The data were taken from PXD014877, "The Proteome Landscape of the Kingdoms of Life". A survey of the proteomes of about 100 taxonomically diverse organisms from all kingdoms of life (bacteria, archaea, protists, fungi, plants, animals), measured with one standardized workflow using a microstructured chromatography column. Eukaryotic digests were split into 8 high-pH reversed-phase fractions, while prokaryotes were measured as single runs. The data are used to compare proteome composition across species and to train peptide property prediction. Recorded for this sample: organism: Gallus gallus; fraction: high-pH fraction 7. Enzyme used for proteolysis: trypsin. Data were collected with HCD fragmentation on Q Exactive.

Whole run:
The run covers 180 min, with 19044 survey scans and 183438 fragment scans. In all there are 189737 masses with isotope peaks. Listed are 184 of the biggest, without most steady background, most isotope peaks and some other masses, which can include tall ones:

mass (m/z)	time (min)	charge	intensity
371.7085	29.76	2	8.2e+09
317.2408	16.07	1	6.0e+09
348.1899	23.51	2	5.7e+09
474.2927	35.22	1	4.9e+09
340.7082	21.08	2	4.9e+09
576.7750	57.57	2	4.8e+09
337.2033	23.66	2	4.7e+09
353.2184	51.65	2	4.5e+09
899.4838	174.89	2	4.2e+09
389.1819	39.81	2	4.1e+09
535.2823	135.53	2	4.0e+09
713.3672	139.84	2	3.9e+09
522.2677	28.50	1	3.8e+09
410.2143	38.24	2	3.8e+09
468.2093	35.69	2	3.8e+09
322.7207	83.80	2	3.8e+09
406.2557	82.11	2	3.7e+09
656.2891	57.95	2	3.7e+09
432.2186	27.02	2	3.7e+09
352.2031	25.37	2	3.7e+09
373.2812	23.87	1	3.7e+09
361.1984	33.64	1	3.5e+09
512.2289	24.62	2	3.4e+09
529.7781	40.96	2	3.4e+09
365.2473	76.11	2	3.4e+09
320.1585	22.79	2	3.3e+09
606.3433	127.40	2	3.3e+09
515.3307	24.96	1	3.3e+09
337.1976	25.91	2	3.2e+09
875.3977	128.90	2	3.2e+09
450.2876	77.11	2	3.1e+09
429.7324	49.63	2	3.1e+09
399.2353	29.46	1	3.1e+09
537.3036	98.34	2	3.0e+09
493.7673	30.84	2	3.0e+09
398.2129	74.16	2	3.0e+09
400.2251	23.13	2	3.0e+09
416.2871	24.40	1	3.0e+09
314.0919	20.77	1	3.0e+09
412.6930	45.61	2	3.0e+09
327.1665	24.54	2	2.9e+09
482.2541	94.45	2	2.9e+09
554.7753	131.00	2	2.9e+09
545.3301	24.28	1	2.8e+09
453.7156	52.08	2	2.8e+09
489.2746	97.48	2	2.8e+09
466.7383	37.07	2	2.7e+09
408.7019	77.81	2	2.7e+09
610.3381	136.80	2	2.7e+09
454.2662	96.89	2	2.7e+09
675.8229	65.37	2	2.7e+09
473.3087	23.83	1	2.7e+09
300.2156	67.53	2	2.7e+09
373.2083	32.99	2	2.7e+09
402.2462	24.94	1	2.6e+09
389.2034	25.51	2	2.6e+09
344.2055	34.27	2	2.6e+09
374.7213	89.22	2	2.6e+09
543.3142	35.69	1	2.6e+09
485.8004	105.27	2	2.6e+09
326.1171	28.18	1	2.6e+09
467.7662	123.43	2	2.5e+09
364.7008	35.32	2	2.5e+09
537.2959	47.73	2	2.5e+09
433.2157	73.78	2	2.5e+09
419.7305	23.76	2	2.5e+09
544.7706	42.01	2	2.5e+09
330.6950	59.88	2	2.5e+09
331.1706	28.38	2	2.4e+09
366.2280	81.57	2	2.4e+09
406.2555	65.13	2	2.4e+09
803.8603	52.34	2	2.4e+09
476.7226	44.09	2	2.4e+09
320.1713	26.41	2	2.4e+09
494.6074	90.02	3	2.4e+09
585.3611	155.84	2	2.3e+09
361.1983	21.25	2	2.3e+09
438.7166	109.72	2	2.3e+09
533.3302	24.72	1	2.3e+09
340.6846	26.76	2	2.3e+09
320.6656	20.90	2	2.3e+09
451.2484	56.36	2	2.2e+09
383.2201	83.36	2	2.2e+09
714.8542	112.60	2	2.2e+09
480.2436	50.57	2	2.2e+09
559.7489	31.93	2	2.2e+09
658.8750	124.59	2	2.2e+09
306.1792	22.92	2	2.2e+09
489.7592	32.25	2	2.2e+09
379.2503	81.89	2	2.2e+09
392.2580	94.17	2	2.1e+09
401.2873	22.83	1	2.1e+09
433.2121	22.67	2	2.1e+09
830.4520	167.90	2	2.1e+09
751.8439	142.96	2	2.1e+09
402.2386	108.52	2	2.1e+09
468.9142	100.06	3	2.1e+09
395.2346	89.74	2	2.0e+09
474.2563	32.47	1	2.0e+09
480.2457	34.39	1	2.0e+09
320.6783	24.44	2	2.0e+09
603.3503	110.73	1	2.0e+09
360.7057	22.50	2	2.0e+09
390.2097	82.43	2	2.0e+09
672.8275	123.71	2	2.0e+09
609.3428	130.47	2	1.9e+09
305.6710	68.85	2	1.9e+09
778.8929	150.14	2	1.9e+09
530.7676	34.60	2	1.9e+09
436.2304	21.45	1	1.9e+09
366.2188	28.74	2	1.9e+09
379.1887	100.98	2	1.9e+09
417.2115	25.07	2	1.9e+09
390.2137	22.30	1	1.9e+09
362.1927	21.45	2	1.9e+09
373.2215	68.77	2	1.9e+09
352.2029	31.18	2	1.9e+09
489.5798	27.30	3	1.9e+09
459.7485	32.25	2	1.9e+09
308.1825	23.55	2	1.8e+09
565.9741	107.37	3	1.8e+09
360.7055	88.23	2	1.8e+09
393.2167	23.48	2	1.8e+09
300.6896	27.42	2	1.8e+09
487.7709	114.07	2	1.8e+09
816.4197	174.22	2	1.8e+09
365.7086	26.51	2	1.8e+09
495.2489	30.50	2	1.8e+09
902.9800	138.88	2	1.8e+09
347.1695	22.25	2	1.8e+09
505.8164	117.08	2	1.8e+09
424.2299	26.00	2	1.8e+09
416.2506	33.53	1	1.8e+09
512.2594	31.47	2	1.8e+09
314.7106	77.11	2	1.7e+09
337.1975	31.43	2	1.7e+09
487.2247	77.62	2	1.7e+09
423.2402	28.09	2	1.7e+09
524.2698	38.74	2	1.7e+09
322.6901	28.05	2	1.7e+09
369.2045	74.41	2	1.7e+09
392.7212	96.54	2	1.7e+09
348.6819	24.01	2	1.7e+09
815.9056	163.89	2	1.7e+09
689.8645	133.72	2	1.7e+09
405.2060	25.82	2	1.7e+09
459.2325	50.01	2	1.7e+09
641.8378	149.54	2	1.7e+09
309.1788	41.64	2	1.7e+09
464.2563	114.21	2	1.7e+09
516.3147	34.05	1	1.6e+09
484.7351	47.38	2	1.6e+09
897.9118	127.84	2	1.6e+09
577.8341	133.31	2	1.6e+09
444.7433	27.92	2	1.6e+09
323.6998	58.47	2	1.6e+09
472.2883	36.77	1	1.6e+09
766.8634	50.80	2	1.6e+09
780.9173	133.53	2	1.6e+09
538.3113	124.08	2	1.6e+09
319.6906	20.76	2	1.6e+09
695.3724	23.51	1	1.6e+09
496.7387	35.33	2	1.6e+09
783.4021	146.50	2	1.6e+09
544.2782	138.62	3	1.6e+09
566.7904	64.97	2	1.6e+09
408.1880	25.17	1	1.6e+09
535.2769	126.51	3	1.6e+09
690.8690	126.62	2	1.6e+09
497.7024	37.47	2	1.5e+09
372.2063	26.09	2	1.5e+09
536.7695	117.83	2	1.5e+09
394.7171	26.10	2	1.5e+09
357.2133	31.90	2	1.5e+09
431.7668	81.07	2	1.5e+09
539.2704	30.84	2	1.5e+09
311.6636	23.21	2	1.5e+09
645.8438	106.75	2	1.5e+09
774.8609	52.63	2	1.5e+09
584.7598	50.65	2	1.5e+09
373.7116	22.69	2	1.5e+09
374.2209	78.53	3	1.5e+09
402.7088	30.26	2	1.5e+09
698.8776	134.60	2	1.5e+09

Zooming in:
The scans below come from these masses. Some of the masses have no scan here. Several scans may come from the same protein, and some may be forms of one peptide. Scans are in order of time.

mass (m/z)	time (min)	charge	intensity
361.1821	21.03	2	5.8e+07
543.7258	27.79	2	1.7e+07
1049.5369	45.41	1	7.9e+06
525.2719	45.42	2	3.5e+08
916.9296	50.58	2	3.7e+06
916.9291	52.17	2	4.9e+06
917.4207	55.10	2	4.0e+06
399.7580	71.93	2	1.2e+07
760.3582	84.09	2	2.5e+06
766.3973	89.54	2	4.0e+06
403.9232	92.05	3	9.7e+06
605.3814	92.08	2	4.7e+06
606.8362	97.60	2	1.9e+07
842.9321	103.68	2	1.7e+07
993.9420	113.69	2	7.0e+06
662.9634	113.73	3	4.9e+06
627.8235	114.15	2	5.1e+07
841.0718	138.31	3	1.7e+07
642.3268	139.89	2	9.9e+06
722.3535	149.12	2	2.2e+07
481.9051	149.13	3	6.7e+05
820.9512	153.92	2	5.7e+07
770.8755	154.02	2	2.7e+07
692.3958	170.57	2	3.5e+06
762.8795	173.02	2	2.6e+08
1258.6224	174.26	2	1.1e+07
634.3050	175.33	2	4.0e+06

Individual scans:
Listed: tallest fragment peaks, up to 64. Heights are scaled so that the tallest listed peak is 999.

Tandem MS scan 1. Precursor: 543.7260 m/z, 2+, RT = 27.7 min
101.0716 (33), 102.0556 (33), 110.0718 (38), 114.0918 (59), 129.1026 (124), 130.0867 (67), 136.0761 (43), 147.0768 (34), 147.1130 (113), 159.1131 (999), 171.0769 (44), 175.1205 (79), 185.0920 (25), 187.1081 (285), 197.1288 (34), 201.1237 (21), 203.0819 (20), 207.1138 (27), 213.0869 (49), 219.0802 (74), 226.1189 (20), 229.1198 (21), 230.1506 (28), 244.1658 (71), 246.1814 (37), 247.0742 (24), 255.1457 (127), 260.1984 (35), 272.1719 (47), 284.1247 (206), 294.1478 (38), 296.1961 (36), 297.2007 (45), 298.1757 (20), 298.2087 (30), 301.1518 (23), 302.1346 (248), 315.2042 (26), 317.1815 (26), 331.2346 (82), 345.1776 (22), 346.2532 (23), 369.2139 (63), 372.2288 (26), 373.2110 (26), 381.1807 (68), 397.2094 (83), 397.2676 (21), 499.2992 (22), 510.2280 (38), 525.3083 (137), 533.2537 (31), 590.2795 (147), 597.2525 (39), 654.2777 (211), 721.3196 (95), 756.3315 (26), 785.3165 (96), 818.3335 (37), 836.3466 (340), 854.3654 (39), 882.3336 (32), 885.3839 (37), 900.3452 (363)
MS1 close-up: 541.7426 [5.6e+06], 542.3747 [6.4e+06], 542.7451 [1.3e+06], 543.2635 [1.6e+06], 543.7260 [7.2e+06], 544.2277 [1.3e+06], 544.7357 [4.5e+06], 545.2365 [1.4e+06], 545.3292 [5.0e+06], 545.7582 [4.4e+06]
Candidate sequences:
  SVDMGSESM(ox)K 0.99
Matched peaks:
* 102.06 = immonium E
* 129.10 = y1-H2O
* 130.09 = y1-NH3
* 147.11 = y1
* 159.11 = a2
* 187.11 = b2
* 219.08 = internal-DM-CO
* 230.15 = y2-CH4SO
* 247.07 = internal-DM
* 284.12 = b3-H2O
* 294.15 = y2
* 302.13 = b3
* 317.18 = y3-CH4SO
* 381.18 = y3
* 510.23 = y4
* 533.25 = y5-CH4SO
* 590.28 = y6-CH4SO
* 597.25 = y5
* 654.28 = y6
* 721.32 = y7-CH4SO
* 785.32 = y7
* 836.35 = y8-CH4SO
* 882.33 = y8-H2O
* 900.35 = y8

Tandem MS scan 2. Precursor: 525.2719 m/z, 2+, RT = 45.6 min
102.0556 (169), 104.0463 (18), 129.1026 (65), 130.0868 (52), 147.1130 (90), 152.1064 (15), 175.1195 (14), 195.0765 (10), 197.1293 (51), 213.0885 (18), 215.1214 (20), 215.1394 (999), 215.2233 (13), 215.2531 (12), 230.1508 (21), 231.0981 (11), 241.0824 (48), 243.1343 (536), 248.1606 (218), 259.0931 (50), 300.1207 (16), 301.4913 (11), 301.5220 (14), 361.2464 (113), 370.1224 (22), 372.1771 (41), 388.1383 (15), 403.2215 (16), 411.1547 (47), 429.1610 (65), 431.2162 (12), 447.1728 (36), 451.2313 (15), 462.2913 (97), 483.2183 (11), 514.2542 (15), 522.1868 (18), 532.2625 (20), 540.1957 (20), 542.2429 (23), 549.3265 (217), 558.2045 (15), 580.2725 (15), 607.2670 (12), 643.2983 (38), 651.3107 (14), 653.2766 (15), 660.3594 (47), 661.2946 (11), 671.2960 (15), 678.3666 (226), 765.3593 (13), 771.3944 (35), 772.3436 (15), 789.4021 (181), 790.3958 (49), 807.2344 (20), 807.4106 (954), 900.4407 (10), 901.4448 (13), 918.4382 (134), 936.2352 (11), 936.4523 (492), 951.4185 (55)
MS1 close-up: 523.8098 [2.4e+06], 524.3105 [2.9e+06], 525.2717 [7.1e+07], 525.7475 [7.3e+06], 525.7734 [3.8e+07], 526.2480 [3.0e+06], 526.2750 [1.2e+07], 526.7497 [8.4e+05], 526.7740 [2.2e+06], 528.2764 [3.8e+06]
Candidate sequences:
  LEEESTLTK 0.99
Matched peaks:
* 102.06 = immonium E
* 129.10 = y1-H2O
* 130.09 = y1-NH3
* 147.11 = y1
* 215.14 = a2
* 230.15 = y2-H2O
* 231.10 = internal-EE-CO
* 241.08 = internal-EE-H2O
* 243.13 = b2
* 248.16 = y2
* 259.09 = internal-EE
* 361.25 = y3
* 370.12 = internal-EEE-H2O
* 372.18 = b3
* 388.14 = internal-EEE
* 403.22 = internal-STLT
* 431.22 = internal-ESTL
* 447.17 = internal-EEST
* 462.29 = y4
* 549.33 = y5
* 660.36 = y6-H2O
* 671.30 = b6-H2O
* 678.37 = y6
* 789.40 = y7-H2O
* 807.41 = y7
* 918.44 = y8-H2O
* 936.45 = y8

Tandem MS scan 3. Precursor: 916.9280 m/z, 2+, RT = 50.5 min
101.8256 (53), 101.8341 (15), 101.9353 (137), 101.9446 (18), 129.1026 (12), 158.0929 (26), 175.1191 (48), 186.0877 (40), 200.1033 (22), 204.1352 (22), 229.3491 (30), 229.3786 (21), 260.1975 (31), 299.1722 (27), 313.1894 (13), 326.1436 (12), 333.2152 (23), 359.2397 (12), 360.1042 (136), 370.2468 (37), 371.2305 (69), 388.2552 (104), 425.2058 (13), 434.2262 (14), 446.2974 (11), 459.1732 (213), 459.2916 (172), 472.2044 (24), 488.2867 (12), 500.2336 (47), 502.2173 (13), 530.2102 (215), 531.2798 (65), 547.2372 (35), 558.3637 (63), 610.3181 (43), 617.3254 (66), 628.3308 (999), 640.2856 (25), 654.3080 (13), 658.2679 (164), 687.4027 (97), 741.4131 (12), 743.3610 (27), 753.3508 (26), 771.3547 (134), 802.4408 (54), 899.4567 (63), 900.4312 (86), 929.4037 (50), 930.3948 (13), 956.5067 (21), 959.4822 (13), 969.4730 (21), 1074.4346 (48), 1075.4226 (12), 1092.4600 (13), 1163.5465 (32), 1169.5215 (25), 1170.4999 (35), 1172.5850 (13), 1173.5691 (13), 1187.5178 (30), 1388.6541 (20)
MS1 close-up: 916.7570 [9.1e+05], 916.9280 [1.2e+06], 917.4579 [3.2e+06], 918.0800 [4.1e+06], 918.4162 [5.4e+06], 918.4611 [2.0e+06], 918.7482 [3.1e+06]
Candidate sequences:
  NATGTSESENTIPPTEGK 0.99
Matched peaks:
* 129.10 = y1-H2O
* 158.09 = a2
* 186.09 = b2
* 204.14 = y2
* 326.14 = b4-H2O
* 425.21 = internal-PPTE
* 434.23 = y4
* 531.28 = y5
* 610.32 = y6-H2O
* 628.33 = y6
* 741.41 = y7
* 956.51 = y9
* 1074.43 = b11-H2O
* 1075.42 = b11-NH3
* 1172.59 = y11
* 1187.52 = b12-H2O
* 1388.65 = y13

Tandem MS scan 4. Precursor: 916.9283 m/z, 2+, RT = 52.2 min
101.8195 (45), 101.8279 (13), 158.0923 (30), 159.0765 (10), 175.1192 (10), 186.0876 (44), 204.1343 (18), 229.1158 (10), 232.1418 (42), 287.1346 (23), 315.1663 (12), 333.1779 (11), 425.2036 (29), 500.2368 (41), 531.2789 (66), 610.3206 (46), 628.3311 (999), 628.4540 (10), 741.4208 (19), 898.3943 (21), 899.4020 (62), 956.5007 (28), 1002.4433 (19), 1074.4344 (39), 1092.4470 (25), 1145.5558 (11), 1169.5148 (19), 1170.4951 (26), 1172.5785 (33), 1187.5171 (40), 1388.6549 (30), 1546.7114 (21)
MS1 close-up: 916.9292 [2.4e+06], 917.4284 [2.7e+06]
Same precursor as scan 3, but 2 min later. The peaks in common include scan 3's b2, y2, y5, y6, y7, y9, y11 and y13.
Candidate sequences:
  NATGTSESENTIPPTEGK 0.99
Matched peaks:
* 158.09 = a2
* 159.08 = internal-TG
* 186.09 = b2
* 204.13 = y2
* 287.13 = b3
* 315.17 = y3-H2O
* 333.18 = y3
* 425.20 = internal-PPTE
* 531.28 = y5
* 610.32 = y6-H2O
* 628.33 = y6
* 741.42 = y7
* 956.50 = y9
* 1074.43 = b11-H2O
* 1092.45 = b11
* 1172.58 = y11
* 1187.52 = b12-H2O
* 1388.65 = y13
* 1546.71 = y15

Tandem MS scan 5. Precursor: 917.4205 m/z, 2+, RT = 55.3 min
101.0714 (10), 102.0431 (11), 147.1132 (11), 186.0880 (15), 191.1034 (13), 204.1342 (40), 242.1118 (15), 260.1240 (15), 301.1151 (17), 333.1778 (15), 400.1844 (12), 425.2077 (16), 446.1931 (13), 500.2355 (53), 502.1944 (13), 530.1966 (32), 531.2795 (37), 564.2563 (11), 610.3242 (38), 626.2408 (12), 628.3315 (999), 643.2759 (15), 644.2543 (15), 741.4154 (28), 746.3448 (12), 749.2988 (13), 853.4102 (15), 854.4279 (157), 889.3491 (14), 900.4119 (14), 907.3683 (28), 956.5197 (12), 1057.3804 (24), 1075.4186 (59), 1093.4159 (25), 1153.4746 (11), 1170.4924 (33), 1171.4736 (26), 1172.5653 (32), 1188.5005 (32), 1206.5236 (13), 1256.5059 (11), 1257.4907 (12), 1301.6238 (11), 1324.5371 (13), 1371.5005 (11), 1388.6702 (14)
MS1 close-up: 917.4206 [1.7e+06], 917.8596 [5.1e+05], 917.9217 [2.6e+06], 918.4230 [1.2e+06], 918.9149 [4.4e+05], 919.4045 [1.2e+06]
Compared with scan 4, the neutral mass is about 0.98 Da heavier. Shared peaks include that scan's y2, y3, y5, y6, y7, y9, y11 and y13. Moved by the same mass: scan 4's b11 to 1093.42.
Candidate sequences:
  N(deam)ATGTSESENTIPPTEGK 0.75
Matched peaks:
* 147.11 = y1
* 204.13 = y2
* 260.12 = a3
* 333.18 = y3
* 425.21 = internal-PPTE
* 446.19 = b5
* 531.28 = y5
* 610.32 = y6-H2O
* 628.33 = y6
* 644.25 = b7-H2O
* 741.42 = y7
* 749.30 = b8
* 956.52 = y9
* 1075.42 = b11-H2O
* 1093.42 = b11
* 1172.57 = y11
* 1188.50 = b12-H2O
* 1206.52 = b12
* 1301.62 = y12
* 1388.67 = y13

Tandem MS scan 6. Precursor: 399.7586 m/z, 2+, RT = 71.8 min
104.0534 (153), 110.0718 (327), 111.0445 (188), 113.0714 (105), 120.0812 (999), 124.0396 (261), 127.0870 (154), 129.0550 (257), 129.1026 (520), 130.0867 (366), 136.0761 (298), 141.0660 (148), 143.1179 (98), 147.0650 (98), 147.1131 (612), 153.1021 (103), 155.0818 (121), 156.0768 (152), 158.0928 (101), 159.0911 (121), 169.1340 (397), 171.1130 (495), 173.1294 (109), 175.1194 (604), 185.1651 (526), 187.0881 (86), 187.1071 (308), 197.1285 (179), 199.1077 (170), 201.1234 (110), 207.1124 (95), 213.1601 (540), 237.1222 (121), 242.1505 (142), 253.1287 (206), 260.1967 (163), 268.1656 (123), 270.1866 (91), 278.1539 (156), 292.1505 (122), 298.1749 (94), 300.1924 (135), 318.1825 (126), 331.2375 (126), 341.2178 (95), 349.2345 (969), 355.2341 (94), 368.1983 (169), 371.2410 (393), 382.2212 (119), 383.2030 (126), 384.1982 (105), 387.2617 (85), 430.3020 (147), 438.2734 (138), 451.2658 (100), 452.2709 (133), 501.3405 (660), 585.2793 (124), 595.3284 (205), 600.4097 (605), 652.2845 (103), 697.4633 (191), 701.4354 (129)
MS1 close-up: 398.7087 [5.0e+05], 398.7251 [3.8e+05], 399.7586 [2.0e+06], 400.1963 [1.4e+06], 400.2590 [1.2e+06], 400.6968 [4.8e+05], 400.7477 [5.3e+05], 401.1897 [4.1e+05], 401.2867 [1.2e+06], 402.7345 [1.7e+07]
Candidate sequences:
  TPVAVALK 0.99
Matched peaks:
* 129.10 = y1-H2O
* 130.09 = y1-NH3
* 147.11 = y1
* 171.11 = a2
* 199.11 = b2
* 242.15 = internal-AVA
* 260.20 = y2
* 268.17 = internal-PVA
* 298.17 = b3
* 331.24 = y3
* 341.22 = internal-VAVA
* 349.23 = y7^2
* 355.23 = internal-AVAL
* 430.30 = y4
* 438.27 = internal-PVAVA
* 501.34 = y5
* 600.41 = y6
* 697.46 = y7

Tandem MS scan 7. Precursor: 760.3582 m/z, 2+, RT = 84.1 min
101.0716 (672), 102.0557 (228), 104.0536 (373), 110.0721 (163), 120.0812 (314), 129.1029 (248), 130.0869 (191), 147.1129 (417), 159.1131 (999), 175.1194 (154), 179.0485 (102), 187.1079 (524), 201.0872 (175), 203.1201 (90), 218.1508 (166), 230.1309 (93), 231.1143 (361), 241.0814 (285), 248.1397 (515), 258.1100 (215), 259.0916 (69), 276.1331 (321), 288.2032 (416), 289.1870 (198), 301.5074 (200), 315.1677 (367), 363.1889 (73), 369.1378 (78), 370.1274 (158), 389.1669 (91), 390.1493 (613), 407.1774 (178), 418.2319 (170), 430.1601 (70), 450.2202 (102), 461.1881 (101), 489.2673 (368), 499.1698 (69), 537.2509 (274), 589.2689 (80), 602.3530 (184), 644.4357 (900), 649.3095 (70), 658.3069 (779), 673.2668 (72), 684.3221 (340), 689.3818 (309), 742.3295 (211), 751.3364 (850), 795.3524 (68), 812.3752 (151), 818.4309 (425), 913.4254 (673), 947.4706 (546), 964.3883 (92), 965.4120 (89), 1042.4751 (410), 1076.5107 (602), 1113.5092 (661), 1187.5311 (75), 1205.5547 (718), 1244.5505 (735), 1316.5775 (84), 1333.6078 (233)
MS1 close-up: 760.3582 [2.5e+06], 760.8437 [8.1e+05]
Candidate sequences:
  SVQEEEESLAEAAK 0.99
Matched peaks:
* 101.07 = immonium Q
* 102.06 = immonium E
* 129.10 = y1-H2O
* 130.09 = y1-NH3
* 147.11 = y1
* 159.11 = a2
* 187.11 = b2
* 218.15 = y2
* 289.19 = y3
* 315.17 = b3
* 418.23 = y4
* 489.27 = y5
* 602.35 = y6
* 658.31 = y12-H2O^2
* 689.38 = y7
* 818.43 = y8
* 947.47 = y9
* 1076.51 = y10
* 1187.53 = y11-H2O
* 1205.55 = y11
* 1316.58 = y12-NH3
* 1333.61 = y12

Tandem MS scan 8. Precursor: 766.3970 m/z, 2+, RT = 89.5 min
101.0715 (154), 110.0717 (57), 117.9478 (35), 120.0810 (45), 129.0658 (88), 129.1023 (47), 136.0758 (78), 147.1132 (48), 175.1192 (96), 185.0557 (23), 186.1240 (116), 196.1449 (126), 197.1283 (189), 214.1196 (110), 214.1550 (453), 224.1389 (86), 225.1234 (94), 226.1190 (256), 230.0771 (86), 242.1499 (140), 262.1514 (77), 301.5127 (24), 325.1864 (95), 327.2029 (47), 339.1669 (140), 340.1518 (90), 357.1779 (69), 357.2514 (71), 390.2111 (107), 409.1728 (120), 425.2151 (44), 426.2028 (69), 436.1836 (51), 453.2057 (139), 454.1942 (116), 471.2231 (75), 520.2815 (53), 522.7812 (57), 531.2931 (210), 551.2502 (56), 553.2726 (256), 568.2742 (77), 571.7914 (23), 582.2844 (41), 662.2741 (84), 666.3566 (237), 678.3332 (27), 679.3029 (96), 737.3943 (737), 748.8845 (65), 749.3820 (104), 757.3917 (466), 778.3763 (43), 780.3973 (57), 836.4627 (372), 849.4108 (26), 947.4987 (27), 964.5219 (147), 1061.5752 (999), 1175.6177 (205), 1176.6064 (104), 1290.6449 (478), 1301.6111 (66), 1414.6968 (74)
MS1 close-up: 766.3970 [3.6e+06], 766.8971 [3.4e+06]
Candidate sequences:
  QIDNPQVALYQSR 0.99
Matched peaks:
* 101.07 = a1
* 136.08 = immonium Y
* 175.12 = y1
* 214.16 = a2
* 224.14 = b2-H2O
* 225.12 = b2-NH3
* 226.12 = internal-PQ
* 230.08 = internal-DN
* 242.15 = b2
* 262.15 = y2
* 325.19 = internal-PQV
* 339.17 = b3-H2O
* 340.15 = b3-NH3
* 357.18 = b3
* 390.21 = y3
* 453.21 = b4-H2O
* 454.19 = b4-NH3
* 471.22 = b4
* 522.78 = y9-NH3^2
* 531.29 = y9^2
* 551.25 = b5-NH3
* 553.27 = y4
* 568.27 = b5
* 666.36 = y5
* 679.30 = b6-NH3
* 737.39 = y6
* 757.39 = prec-H2O^2
* 778.38 = b7-NH3
* 836.46 = y7
* 849.41 = b8-NH3
* 947.50 = y8-NH3
* 964.52 = y8
* 1061.58 = y9
* 1175.62 = y10
* 1290.64 = y11

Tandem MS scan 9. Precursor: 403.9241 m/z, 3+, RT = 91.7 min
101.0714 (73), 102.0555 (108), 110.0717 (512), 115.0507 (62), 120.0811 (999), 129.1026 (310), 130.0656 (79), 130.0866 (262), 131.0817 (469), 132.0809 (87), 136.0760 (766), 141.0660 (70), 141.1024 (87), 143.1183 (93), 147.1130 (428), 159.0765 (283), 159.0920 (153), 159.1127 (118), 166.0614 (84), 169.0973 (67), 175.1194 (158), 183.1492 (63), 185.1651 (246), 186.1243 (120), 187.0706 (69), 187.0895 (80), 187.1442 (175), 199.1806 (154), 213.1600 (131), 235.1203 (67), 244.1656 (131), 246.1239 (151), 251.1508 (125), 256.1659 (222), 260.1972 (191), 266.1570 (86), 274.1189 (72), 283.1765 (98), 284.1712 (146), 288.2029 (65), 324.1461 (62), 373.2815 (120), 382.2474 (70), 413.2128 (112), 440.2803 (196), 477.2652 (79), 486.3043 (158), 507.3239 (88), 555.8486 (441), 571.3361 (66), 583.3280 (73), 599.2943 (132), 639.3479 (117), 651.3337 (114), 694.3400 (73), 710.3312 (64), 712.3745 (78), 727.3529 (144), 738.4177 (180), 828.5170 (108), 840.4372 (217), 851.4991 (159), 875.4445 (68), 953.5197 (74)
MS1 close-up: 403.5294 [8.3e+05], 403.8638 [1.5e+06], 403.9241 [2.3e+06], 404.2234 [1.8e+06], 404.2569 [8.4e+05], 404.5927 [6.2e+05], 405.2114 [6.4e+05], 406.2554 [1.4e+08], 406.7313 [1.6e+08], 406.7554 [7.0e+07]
Candidate sequences:
  VPK(cam)VQEVLLK 0.90
Matched peaks:
* 101.07 = immonium Q
* 102.06 = immonium E
* 129.10 = y1-H2O
* 130.09 = y1-NH3
* 147.11 = y1
* 187.14 = y3^2
* 260.20 = y2
* 373.28 = y3
* 382.25 = b3
* 507.32 = y8^2
* 555.85 = y9^2
* 738.42 = b6
* 828.52 = y7

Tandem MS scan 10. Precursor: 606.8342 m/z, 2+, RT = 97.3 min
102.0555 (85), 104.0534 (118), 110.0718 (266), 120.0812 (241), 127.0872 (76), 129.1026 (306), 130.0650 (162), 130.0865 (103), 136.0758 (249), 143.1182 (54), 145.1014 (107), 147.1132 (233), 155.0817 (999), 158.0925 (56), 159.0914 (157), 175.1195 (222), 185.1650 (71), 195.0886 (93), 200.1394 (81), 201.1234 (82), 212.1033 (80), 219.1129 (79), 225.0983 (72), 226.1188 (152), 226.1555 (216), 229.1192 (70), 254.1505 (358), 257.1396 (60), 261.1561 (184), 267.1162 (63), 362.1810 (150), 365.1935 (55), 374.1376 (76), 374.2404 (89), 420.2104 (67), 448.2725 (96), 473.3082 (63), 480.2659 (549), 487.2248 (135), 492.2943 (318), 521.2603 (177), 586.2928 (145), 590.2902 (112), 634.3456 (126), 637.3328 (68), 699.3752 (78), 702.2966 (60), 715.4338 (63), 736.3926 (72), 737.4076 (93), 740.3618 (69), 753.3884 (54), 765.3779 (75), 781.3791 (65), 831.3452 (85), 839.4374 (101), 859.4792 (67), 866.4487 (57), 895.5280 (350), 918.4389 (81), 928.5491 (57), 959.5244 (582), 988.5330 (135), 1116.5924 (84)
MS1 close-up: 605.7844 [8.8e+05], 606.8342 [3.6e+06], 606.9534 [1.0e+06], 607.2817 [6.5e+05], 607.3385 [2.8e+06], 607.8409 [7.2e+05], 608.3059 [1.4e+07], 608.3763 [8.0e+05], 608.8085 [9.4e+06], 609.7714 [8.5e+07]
Candidate sequences:
  PGVPM(ox)EIVLNK 0.99
Matched peaks:
* 102.06 = immonium E
* 104.05 = immonium M
* 127.09 = a2
* 129.10 = y1-H2O
* 130.09 = y1-NH3
* 147.11 = y1
* 155.08 = b2
* 226.16 = a3
* 254.15 = b3
* 261.16 = y2
* 374.14 = internal-PM(ox)E
* 374.24 = y3
* 473.31 = y4
* 480.27 = y8^2
* 487.22 = internal-PM(ox)EI
* 586.29 = internal-PM(ox)EIV
* 699.38 = internal-PM(ox)EIVL
* 715.43 = y6
* 740.36 = b7
* 839.44 = b8
* 895.53 = y8-CH4SO
* 959.52 = y8

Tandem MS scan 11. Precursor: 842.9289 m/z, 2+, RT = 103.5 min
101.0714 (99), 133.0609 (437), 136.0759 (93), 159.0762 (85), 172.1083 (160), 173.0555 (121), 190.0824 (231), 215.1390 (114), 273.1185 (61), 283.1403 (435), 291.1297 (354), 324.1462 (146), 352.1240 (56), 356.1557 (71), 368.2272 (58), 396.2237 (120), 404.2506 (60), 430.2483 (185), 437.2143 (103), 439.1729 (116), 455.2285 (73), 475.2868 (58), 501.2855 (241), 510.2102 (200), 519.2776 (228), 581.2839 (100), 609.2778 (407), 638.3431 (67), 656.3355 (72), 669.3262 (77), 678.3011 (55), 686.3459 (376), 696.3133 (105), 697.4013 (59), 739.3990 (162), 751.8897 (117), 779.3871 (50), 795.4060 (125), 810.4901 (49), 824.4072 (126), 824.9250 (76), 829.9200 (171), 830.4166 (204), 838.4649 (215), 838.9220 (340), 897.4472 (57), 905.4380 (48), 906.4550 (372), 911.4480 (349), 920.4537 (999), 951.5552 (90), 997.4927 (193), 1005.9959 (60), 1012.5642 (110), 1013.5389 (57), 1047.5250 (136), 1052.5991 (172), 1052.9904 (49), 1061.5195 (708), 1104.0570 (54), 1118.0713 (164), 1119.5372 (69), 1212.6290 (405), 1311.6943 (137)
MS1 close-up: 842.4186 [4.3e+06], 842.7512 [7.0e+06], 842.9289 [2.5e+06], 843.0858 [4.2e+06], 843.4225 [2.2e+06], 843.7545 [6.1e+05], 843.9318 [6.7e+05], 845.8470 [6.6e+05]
Candidate sequences:
  GAGSTVC(cam)TIVTYQTVK 0.99
Matched peaks:
* 101.07 = a2
* 136.08 = immonium Y
* 273.12 = b4
* 356.16 = b5-H2O
* 455.23 = b6-H2O
* 475.29 = y4
* 638.34 = y5
* 739.40 = y6
* 838.46 = y7
* 951.56 = y8
* 1052.60 = y9
* 1212.63 = y10
* 1311.69 = y11

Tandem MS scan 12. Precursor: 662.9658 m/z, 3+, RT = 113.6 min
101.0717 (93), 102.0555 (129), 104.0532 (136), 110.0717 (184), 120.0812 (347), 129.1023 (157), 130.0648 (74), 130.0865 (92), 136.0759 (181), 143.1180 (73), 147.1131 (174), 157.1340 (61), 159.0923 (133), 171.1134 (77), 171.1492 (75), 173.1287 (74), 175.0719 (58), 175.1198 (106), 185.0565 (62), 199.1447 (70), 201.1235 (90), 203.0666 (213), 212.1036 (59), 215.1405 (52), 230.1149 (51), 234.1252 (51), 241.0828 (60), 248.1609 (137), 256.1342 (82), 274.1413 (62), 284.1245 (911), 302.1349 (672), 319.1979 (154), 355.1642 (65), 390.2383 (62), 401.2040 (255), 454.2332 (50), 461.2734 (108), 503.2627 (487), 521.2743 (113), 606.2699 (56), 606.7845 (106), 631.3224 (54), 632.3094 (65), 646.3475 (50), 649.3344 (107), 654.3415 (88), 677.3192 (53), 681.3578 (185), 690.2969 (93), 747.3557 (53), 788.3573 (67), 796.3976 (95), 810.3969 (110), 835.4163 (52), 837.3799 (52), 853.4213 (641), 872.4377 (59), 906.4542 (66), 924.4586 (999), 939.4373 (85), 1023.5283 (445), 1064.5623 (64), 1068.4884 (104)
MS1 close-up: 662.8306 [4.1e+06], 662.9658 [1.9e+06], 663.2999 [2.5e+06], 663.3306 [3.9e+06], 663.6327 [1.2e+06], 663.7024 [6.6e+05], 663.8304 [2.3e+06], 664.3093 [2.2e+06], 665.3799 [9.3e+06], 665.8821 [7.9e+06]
Candidate sequences:
  LSEASNWMEEEGYAAATK 0.99
Matched peaks:
* 102.06 = immonium E
* 104.05 = immonium M
* 129.10 = y1-H2O
* 130.09 = y1-NH3
* 136.08 = immonium Y
* 147.11 = y1
* 159.09 = immonium W
* 173.13 = a2
* 201.12 = b2
* 248.16 = y2
* 319.20 = y3
* 390.24 = y4
* 401.20 = b4
* 461.27 = y5
* 681.36 = y7
* 788.36 = b7
* 810.40 = y8
* 939.44 = y9
* 1068.49 = y10

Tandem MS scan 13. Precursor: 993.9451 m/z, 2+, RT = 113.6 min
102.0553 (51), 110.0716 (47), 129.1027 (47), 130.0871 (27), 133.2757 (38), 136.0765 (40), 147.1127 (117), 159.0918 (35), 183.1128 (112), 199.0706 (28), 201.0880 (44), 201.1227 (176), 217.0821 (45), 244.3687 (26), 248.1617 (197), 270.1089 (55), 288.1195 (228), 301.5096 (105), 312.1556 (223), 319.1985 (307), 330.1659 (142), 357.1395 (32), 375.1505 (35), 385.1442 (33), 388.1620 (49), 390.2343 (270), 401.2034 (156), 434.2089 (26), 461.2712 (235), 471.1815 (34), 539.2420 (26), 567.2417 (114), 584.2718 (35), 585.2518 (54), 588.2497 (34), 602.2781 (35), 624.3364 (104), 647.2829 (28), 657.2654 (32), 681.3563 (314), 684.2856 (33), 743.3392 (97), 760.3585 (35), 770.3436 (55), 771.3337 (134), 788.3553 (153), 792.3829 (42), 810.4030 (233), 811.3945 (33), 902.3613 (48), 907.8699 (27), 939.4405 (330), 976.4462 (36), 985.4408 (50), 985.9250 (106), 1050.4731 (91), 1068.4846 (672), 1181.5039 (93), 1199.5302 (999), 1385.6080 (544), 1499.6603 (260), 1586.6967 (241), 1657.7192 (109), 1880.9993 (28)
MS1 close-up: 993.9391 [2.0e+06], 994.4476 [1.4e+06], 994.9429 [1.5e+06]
The same neutral mass as scan 12, at another charge and at about the same time. Recurring here: scan 12's y2, y3, y4, y5, y7, y8, y9 and y10.
Candidate sequences:
  LSEASNWMEEEGYAAATK 0.99
Matched peaks:
* 102.06 = immonium E
* 129.10 = y1-H2O
* 130.09 = y1-NH3
* 136.08 = immonium Y
* 147.11 = y1
* 159.09 = immonium W
* 183.11 = b2-H2O
* 199.07 = internal-SE-H2O
* 201.09 = internal-EA
* 201.12 = b2
* 217.08 = internal-SE
* 248.16 = y2
* 270.11 = internal-SEA-H2O
* 288.12 = internal-SEA
* 312.16 = b3-H2O
* 319.20 = y3
* 330.17 = b3
* 375.15 = internal-SEAS
* 388.16 = internal-SNW
* 390.23 = y4
* 401.20 = b4
* 461.27 = y5
* 584.27 = b6-H2O
* 585.25 = b6-NH3
* 602.28 = b6
* 624.34 = y6
* 681.36 = y7
* 760.36 = a7
* 770.34 = b7-H2O
* 771.33 = b7-NH3
* 788.36 = b7
* 792.38 = y8-H2O
* 810.40 = y8
* 902.36 = b8-NH3
* 939.44 = y9
* 1050.47 = y10-H2O
* 1068.48 = y10
* 1181.50 = y11-H2O
* 1199.53 = y11
* 1385.61 = y12
* 1499.66 = y13
* 1586.70 = y14
* 1657.72 = y15

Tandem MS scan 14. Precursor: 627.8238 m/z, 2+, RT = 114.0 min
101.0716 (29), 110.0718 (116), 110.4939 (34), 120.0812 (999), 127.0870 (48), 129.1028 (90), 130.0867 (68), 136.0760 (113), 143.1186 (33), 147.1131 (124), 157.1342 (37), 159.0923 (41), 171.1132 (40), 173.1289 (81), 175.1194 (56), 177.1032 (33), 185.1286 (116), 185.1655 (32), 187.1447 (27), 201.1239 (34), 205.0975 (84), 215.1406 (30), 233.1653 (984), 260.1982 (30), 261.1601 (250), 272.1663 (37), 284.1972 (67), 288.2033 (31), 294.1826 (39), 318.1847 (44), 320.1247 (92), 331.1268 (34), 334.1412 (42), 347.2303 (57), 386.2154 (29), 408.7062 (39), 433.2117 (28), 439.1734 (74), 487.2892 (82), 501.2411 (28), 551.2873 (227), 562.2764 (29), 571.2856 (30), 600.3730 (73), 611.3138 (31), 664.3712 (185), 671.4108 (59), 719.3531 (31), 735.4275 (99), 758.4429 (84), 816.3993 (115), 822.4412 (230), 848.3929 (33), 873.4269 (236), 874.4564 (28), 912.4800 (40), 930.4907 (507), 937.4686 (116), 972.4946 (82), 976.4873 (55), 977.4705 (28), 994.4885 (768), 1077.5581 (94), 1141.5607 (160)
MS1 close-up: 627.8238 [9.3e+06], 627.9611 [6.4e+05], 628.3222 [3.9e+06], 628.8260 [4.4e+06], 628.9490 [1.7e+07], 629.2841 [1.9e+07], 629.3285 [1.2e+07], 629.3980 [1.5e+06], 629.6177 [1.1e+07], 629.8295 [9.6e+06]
Candidate sequences:
  LFGDSALGM(ox)SIK 0.99
Matched peaks:
* 120.08 = immonium F
* 129.10 = y1-H2O
* 130.09 = y1-NH3
* 143.12 = internal-LG-CO
* 147.11 = y1
* 157.13 = internal-AL-CO
* 171.11 = internal-LG
* 173.13 = internal-SI-CO
* 177.10 = internal-FG-CO
* 185.13 = internal-AL
* 201.12 = internal-SI
* 205.10 = internal-FG
* 233.17 = a2
* 260.20 = y2
* 261.16 = b2
* 318.18 = b3
* 320.12 = internal-FGD
* 331.13 = internal-GDSA
* 347.23 = y3
* 433.21 = b4
* 487.29 = y5-CH4SO
* 551.29 = y5
* 562.28 = y11-H2O^2
* 571.29 = y11^2
* 600.37 = y6-CH4SO
* 664.37 = y6
* 671.41 = y7-CH4SO
* 758.44 = y8-CH4SO
* 822.44 = y8
* 930.49 = y10-CH4SO
* 937.47 = y9
* 976.49 = y10-H2O
* 977.47 = y10-NH3
* 994.49 = y10
* 1077.56 = y11-CH4SO
* 1141.56 = y11

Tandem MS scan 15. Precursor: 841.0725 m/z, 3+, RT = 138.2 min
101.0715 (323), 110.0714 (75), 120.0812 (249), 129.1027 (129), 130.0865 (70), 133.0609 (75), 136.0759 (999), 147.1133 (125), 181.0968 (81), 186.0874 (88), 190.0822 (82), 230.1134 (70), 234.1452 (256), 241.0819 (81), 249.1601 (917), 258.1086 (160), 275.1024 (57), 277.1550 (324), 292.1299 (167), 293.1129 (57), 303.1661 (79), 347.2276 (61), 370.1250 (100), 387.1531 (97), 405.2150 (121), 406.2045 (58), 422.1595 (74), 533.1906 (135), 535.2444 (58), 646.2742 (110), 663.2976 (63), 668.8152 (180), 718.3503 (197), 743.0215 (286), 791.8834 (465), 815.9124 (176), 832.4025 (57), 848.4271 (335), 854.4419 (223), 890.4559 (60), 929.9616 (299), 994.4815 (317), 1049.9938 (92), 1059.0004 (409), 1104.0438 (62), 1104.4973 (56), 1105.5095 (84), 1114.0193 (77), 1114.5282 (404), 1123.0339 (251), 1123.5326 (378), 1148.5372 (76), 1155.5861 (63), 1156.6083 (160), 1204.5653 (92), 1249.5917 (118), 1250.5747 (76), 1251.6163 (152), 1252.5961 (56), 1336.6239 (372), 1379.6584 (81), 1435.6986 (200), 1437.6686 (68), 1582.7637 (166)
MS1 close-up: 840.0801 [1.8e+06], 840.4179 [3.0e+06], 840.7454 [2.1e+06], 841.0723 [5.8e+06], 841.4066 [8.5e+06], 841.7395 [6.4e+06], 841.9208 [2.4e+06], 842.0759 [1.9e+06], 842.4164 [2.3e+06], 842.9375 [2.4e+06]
Candidate sequences:
  LYQEEYLFVSTEEEREEISK 0.99
Matched peaks:
* 101.07 = immonium Q
* 120.08 = immonium F
* 129.10 = y1-H2O
* 130.09 = y1-NH3
* 136.08 = immonium Y
* 147.11 = y1
* 230.11 = internal-QE-CO
* 234.15 = y2
* 249.16 = a2
* 258.11 = internal-QE
* 275.10 = internal-EY-H2O
* 277.16 = b2
* 292.13 = internal-YQ
* 293.11 = internal-EY
* 347.23 = y3
* 387.15 = internal-QEE
* 405.22 = b3
* 422.16 = internal-EEY
* 535.24 = internal-EEYL
* 646.27 = b5-NH3
* 663.30 = b5
* 668.82 = y11^2
* 718.35 = y12^2
* 791.88 = y13^2
* 848.43 = y14^2
* 890.46 = y7
* 929.96 = y15^2
* 994.48 = y16^2
* 1049.99 = y17-H2O^2
* 1059.00 = y17^2
* 1114.02 = y18-H2O^2
* 1114.53 = y18-NH3^2
* 1123.03 = y18^2
* 1123.53 = y18^2 isotope
* 1148.54 = y9
* 1204.57 = y19^2
* 1249.59 = y10
* 1336.62 = y11
* 1435.70 = y12
* 1582.76 = y13

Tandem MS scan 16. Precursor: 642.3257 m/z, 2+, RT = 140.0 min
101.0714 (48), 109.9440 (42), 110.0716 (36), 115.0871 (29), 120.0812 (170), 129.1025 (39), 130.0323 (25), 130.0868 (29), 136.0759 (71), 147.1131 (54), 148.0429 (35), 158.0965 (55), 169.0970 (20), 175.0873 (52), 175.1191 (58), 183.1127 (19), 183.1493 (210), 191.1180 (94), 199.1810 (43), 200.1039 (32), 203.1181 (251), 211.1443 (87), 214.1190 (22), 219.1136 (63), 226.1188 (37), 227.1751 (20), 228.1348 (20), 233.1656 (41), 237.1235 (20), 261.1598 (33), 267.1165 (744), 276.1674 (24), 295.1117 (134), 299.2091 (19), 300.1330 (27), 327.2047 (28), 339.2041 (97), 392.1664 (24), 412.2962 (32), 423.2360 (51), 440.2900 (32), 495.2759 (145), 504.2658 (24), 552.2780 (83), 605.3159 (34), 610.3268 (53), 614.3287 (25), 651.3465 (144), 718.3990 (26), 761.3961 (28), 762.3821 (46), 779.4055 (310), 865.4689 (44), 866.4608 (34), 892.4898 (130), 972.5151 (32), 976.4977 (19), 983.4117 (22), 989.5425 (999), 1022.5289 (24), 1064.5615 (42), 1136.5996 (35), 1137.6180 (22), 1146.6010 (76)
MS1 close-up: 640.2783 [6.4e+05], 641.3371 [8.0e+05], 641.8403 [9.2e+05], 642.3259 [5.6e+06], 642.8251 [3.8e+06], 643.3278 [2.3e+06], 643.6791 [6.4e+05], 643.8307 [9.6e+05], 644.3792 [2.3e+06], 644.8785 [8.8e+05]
Candidate sequences:
  M(ox)FPIQVEFTR 0.99
Matched peaks:
* 101.07 = immonium Q
* 120.08 = immonium F
* 175.12 = y1
* 183.15 = internal-PI-CO
* 211.14 = internal-PI
* 228.13 = internal-QV
* 267.12 = a2
* 276.17 = y2
* 295.11 = b2
* 339.20 = internal-PIQ
* 392.17 = b3
* 423.24 = y3
* 495.28 = y8^2
* 552.28 = y4
* 610.33 = prec-CH4SO^2
* 651.35 = y5
* 761.40 = y6-H2O
* 762.38 = y6-NH3
* 779.41 = y6
* 892.49 = y7
* 972.52 = y8-NH3
* 989.54 = y8

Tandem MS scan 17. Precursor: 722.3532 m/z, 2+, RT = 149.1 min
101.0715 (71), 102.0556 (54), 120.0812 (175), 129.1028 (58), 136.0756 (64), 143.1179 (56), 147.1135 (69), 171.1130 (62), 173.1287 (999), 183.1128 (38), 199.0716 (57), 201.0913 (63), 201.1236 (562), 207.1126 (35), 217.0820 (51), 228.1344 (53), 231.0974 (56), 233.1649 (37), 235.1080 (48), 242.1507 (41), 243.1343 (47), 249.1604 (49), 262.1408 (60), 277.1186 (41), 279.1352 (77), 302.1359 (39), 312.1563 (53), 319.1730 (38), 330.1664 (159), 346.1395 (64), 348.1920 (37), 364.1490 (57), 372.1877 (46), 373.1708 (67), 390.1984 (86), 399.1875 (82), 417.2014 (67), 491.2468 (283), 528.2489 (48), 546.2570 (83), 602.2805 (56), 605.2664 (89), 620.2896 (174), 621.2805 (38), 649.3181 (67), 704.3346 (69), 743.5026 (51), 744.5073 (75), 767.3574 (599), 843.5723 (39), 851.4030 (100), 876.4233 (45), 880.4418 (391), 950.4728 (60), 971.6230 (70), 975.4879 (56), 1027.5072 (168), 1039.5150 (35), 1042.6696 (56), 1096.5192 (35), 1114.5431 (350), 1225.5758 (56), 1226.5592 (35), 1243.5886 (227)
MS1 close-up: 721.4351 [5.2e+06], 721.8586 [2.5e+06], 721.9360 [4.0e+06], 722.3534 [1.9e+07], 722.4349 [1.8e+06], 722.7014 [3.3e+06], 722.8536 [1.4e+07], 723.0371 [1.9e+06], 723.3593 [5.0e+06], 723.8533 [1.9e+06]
Candidate sequences:
  SLESFIFETQDK 0.99
Matched peaks:
* 101.07 = immonium Q
* 102.06 = immonium E
* 120.08 = immonium F
* 129.10 = y1-H2O
* 147.11 = y1
* 173.13 = a2
* 183.11 = b2-H2O
* 199.07 = internal-ES-H2O
* 201.12 = b2
* 207.11 = internal-SF-CO
* 217.08 = internal-ES
* 231.10 = internal-ET
* 235.11 = internal-SF
* 243.13 = internal-LE
* 262.14 = y2
* 277.12 = internal-FE
* 312.16 = b3-H2O
* 330.17 = b3
* 346.14 = internal-ESF-H2O
* 348.19 = internal-SFI
* 364.15 = internal-ESF
* 372.19 = y3-H2O
* 373.17 = y3-NH3
* 390.20 = y3
* 399.19 = b4-H2O
* 417.20 = b4
* 491.25 = y4
* 546.26 = b5-H2O
* 602.28 = y5-H2O
* 620.29 = y5
* 767.36 = y6
* 880.44 = y7
* 1027.51 = y8
* 1114.54 = y9
* 1225.58 = y10-H2O
* 1226.56 = y10-NH3
* 1243.59 = y10

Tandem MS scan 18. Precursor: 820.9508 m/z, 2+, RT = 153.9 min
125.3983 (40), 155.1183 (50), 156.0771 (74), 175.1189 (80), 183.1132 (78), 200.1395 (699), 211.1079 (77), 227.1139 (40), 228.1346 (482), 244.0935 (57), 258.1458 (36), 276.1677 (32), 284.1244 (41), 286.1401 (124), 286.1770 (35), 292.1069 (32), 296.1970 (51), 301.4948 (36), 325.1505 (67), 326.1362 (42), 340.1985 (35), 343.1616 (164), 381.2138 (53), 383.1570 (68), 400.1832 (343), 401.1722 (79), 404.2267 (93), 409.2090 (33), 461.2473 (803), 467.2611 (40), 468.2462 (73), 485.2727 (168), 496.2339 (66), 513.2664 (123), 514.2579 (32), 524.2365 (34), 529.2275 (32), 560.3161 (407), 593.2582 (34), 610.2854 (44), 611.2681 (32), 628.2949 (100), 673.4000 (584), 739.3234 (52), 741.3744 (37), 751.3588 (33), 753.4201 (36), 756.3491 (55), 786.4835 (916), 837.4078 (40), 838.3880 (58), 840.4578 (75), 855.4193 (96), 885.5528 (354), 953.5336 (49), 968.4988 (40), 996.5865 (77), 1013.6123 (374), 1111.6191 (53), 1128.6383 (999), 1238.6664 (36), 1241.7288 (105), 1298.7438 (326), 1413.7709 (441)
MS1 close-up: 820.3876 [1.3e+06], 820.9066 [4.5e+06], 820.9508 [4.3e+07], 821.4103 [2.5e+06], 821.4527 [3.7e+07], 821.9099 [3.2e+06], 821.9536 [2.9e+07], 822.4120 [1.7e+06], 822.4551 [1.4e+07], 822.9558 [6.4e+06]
Candidate sequences:
  NLDGIDQVILVGGATR 0.99
Matched peaks:
* 175.12 = y1
* 200.14 = a2
* 211.11 = b2-NH3
* 228.13 = b2
* 244.09 = internal-DQ
* 276.17 = y2
* 286.14 = internal-LDG
* 325.15 = b3-H2O
* 326.14 = b3-NH3
* 343.16 = b3
* 383.16 = b4-NH3
* 400.18 = b4
* 404.23 = y4
* 461.25 = y5
* 485.27 = a5
* 513.27 = b5
* 560.32 = y6
* 610.29 = b6-H2O
* 611.27 = b6-NH3
* 628.29 = b6
* 673.40 = y7
* 739.32 = b7-NH3
* 756.35 = b7
* 786.48 = y8
* 837.41 = b8-H2O
* 838.39 = b8-NH3
* 855.42 = b8
* 885.55 = y9
* 968.50 = b9
* 996.59 = y10-NH3
* 1013.61 = y10
* 1111.62 = y11-NH3
* 1128.64 = y11
* 1241.73 = y12
* 1298.74 = y13
* 1413.77 = y14

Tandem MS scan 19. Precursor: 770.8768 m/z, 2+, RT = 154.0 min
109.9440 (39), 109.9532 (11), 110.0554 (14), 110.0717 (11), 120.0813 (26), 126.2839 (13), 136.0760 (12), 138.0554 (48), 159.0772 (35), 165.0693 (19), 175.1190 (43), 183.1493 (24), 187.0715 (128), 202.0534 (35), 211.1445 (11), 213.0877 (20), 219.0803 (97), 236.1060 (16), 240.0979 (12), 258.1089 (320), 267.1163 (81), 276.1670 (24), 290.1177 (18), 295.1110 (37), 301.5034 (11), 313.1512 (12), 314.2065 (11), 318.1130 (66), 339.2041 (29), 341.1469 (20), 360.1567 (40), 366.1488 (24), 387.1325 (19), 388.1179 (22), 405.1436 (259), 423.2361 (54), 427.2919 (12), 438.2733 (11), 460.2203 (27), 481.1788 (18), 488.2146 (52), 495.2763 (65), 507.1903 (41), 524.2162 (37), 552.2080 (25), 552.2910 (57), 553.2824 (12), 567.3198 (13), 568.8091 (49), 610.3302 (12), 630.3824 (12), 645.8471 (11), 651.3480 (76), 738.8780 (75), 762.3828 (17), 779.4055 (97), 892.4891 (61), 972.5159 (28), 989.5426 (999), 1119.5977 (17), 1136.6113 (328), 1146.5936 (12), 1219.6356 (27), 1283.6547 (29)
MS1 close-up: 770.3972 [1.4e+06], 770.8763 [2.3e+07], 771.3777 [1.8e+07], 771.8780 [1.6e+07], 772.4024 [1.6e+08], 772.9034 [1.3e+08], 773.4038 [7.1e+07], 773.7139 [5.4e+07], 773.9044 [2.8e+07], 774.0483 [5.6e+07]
Against scan 16, the neutral mass is about 257.10 Da heavier. Recurring here: scan 16's y1, y2, y3, y5, y6, y7, y8 and y8^2. Moved by the same mass: that scan's b2 to 552.21 (b5 here).
Candidate sequences:
  DAAM(ox)FPIQVEFTR 0.99
Matched peaks:
* 120.08 = immonium F
* 159.08 = a2
* 175.12 = y1
* 183.15 = internal-PI-CO
* 187.07 = b2
* 211.14 = internal-PI
* 219.08 = internal-AM(ox)
* 240.10 = b3-H2O
* 258.11 = b3
* 267.12 = internal-M(ox)F-CO
* 276.17 = y2
* 290.12 = internal-AAM(ox)
* 295.11 = internal-M(ox)F
* 339.20 = internal-PIQ
* 341.15 = b4-CH4SO
* 366.15 = internal-AM(ox)F
* 387.13 = b4-H2O
* 405.14 = b4
* 423.24 = y3
* 438.27 = internal-PIQV
* 488.21 = b5-CH4SO
* 495.28 = y8^2
* 524.22 = a5
* 552.21 = b5
* 568.81 = y9^2
* 651.35 = y5
* 738.88 = prec-CH4SO^2
* 762.38 = y6-NH3
* 779.41 = y6
* 892.49 = y7
* 972.52 = y8-NH3
* 989.54 = y8
* 1136.61 = y9
* 1283.65 = y10

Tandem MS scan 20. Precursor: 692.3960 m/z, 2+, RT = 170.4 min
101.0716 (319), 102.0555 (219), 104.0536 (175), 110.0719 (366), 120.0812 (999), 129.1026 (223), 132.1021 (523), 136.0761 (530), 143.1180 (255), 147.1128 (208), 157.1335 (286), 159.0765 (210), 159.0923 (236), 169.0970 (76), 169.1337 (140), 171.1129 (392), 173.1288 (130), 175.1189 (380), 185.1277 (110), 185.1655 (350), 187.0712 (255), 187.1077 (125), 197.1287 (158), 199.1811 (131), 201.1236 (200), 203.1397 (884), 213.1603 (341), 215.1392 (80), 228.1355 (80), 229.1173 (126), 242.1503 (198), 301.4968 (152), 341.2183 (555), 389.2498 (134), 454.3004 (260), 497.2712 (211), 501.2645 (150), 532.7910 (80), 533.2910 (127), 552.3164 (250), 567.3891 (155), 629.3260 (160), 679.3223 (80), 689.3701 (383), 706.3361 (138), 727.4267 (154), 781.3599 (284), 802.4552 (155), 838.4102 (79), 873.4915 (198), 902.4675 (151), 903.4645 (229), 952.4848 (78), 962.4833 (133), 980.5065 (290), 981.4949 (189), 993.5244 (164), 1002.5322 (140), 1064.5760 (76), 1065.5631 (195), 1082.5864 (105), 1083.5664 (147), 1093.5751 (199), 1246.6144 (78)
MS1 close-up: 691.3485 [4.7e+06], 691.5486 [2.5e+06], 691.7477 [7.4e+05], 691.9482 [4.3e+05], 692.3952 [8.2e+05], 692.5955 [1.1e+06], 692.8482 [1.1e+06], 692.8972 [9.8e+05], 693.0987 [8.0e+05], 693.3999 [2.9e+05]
Candidate sequences:
  VLQLINDNTAVAL 0.99
Matched peaks:
* 101.07 = immonium Q
* 132.10 = y1
* 185.13 = y2-H2O
* 185.17 = a2
* 203.14 = y2
* 213.16 = b2
* 242.15 = internal-AVA
* 341.22 = b3
* 454.30 = b4
* 567.39 = b5
* 1064.58 = b10-H2O
* 1065.56 = b10-NH3
* 1082.59 = b10

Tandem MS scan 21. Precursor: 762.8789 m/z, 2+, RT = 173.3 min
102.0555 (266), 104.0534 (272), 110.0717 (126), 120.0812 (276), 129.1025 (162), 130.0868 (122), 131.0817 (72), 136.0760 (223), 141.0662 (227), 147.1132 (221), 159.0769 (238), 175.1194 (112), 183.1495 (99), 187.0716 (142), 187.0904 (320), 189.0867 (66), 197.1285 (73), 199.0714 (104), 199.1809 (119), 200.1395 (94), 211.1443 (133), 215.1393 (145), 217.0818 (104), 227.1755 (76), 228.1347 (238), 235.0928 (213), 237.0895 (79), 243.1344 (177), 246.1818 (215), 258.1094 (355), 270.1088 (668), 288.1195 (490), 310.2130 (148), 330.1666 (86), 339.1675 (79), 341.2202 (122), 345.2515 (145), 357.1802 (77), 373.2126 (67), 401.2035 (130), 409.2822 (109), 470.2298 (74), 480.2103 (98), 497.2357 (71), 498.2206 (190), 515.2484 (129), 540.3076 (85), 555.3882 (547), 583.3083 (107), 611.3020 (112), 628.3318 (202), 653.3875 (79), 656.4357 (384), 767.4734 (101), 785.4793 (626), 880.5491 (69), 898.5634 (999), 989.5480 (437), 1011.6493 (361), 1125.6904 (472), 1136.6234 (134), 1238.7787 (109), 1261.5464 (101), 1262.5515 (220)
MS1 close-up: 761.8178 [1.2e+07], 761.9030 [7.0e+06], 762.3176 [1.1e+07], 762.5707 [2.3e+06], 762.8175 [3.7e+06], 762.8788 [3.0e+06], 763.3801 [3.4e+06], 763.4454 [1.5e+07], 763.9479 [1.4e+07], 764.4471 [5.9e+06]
Against scan 19, the neutral mass is about 16.00 Da lighter. Recurring here: that scan's b2, b3, y1, y8 and y9.
Candidate sequences:
  DAAMFPIQVEFTR 0.90
Matched peaks:
* 102.06 = immonium E
* 104.05 = immonium M
* 120.08 = immonium F
* 159.08 = a2
* 175.12 = y1
* 187.07 = b2
* 258.11 = b3
* 989.55 = y8
* 1136.62 = y9
Probably co-isolated: ASELNLLETPLVVK (2+, m/z 763.45): y1 147.11, y2 246.18, b3 288.12, y3 345.25, b4 401.20, b5 515.25, y5 555.39, b6 628.33, y6 656.44, y7 785.48, y8 898.56, y9 1011.65, y10 1125.69, y11 1238.78

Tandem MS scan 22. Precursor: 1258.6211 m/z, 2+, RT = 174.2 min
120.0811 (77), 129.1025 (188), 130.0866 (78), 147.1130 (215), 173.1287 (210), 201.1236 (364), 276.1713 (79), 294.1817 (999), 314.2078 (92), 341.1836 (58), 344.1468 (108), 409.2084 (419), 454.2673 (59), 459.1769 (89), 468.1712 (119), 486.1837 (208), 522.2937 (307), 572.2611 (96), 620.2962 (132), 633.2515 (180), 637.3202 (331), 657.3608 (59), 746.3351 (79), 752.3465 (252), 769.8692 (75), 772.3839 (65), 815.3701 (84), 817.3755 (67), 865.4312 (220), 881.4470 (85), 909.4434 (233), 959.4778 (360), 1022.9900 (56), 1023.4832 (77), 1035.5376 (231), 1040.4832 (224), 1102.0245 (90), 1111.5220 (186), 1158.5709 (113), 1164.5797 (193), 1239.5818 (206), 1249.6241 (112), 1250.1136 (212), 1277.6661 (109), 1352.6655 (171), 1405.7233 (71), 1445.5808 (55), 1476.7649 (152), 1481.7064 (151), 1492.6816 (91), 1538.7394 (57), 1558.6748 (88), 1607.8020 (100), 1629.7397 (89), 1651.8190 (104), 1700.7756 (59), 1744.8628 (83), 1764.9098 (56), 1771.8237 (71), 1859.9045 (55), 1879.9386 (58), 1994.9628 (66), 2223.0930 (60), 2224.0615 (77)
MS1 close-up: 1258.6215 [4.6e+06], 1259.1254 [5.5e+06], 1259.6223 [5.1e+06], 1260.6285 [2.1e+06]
Candidate sequences:
  TVLSANADHMAQIEGLLDDIDFK 0.99
Matched peaks:
* 120.08 = immonium F
* 129.10 = y1-H2O
* 130.09 = y1-NH3
* 147.11 = y1
* 173.13 = a2
* 201.12 = b2
* 276.17 = y2-H2O
* 294.18 = y2
* 314.21 = b3
* 344.15 = internal-LDD
* 409.21 = y3
* 454.27 = b5-H2O
* 459.18 = internal-DDID
* 522.29 = y4
* 620.30 = b12^2
* 637.32 = y5
* 657.36 = b7
* 752.35 = y6
* 769.87 = b15^2
* 772.38 = b8
* 865.43 = y7
* 881.45 = a9
* 909.44 = b9
* 1022.99 = y18^2
* 1023.48 = y18^2 isotope
* 1035.54 = y9
* 1040.48 = b10
* 1102.02 = y20^2
* 1111.52 = b11
* 1158.57 = y21^2
* 1164.58 = y10
* 1239.58 = b12
* 1249.62 = prec-H2O^2
* 1250.11 = prec-NH3^2
* 1277.67 = y11
* 1352.67 = b13
* 1405.72 = y12
* 1476.76 = y13
* 1481.71 = b14
* 1538.74 = b15
* 1607.80 = y14
* 1651.82 = b16
* 1744.86 = y15
* 1764.91 = b17
* 1859.90 = y16
* 1879.94 = b18
* 1994.96 = b19

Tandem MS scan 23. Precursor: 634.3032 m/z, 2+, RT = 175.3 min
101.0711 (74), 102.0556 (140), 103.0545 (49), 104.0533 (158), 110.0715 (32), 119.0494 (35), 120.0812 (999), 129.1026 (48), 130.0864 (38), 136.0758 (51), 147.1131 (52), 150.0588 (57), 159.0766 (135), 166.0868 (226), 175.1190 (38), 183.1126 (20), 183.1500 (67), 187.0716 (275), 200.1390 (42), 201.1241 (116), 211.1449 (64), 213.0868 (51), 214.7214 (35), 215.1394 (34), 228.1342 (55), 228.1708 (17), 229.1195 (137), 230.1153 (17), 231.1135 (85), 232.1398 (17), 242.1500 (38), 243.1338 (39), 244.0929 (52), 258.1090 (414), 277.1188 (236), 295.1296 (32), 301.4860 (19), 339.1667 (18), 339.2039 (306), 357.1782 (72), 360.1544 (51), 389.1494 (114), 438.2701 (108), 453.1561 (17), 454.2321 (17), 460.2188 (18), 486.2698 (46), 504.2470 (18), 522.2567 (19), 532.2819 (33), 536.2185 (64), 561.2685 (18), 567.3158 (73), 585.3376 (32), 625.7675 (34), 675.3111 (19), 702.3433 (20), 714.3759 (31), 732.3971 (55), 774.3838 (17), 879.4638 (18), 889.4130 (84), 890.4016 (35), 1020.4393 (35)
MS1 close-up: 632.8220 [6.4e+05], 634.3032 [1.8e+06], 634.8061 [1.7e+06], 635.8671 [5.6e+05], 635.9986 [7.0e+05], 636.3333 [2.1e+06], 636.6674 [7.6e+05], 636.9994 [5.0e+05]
Against scan 21, this peptide measures about 257.15 Da lighter. Recurring here: that scan's b2 and b3. Moved by the same mass: that scan's y8 to 732.40 (y6 here), y9 to 879.46 (y7 here).
Candidate sequences:
  DAAMFPIQVEF 0.99
Matched peaks:
* 101.07 = immonium Q
* 102.06 = immonium E
* 104.05 = immonium M
* 120.08 = immonium F
* 159.08 = a2
* 166.09 = y1
* 183.15 = internal-PI-CO
* 187.07 = b2
* 200.14 = internal-QV-CO
* 201.12 = internal-VE-CO
* 211.14 = internal-PI
* 228.13 = internal-QV
* 229.12 = internal-VE
* 230.12 = a3
* 242.15 = internal-IQ
* 258.11 = b3
* 277.12 = y2-H2O
* 295.13 = y2
* 339.17 = internal-QVE-H2O
* 339.20 = internal-PIQ
* 357.18 = internal-QVE
* 389.15 = b4
* 438.27 = internal-PIQV
* 486.27 = internal-FPIQ
* 504.25 = y4-H2O
* 522.26 = y4
* 536.22 = b5
* 567.32 = internal-PIQVE
* 732.40 = y6
* 879.46 = y7

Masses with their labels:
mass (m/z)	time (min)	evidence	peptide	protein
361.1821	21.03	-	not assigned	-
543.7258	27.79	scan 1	SVDMGSESM(ox)K	HYOU1
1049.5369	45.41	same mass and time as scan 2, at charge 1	LEEESTLTK	HYOU1
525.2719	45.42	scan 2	LEEESTLTK	HYOU1
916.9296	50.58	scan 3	NATGTSESENTIPPTEGK	HYOU1
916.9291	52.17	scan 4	NATGTSESENTIPPTEGK	HYOU1
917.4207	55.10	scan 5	N(deam)ATGTSESENTIPPTEGK (uncertain)	HYOU1, if the peptide is right
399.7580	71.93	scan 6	TPVAVALK	HYOU1
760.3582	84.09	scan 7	SVQEEEESLAEAAK	HYOU1
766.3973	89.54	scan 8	QIDNPQVALYQSR	HYOU1
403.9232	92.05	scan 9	VPK(cam)VQEVLLK	HYOU1
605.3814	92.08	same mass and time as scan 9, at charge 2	VPK(cam)VQEVLLK	HYOU1
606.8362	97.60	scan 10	PGVPM(ox)EIVLNK	HYOU1
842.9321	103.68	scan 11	GAGSTVC(cam)TIVTYQTVK	HYOU1
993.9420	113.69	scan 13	LSEASNWMEEEGYAAATK	HYOU1
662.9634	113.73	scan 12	LSEASNWMEEEGYAAATK	HYOU1
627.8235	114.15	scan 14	LFGDSALGM(ox)SIK	HYOU1
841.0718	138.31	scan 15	LYQEEYLFVSTEEEREEISK	HYOU1
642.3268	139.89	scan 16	M(ox)FPIQVEFTR	HYOU1
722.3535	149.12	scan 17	SLESFIFETQDK	HYOU1
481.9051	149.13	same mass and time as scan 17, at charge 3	SLESFIFETQDK	HYOU1
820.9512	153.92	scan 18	NLDGIDQVILVGGATR	HYOU1
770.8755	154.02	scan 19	DAAM(ox)FPIQVEFTR	HYOU1
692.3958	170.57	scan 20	VLQLINDNTAVAL	HYOU1
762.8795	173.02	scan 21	DAAMFPIQVEFTR	HYOU1
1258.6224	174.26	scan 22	TVLSANADHMAQIEGLLDDIDFK	HYOU1
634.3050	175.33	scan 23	DAAMFPIQVEF	HYOU1

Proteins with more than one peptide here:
- Scans 1, 2, 3, 4, 6, 7, 8, 9, 10, 11, 12, 13, 14, 15, 16, 17, 18, 19, 20, 21, 22 and 23: 19 peptides of Hypoxia up-regulated protein 1 (HYOU1, Q5ZLK7). These scans cover residues 28-37, 43-53, 59-66, 71-82, 98-110, 190-202, 229-244, 310-332, 365-390, 431-443, 560-568, 593-606, 747-778, 780-797 and 935-952 of its 1002 residues. Scan 5 may belong here too.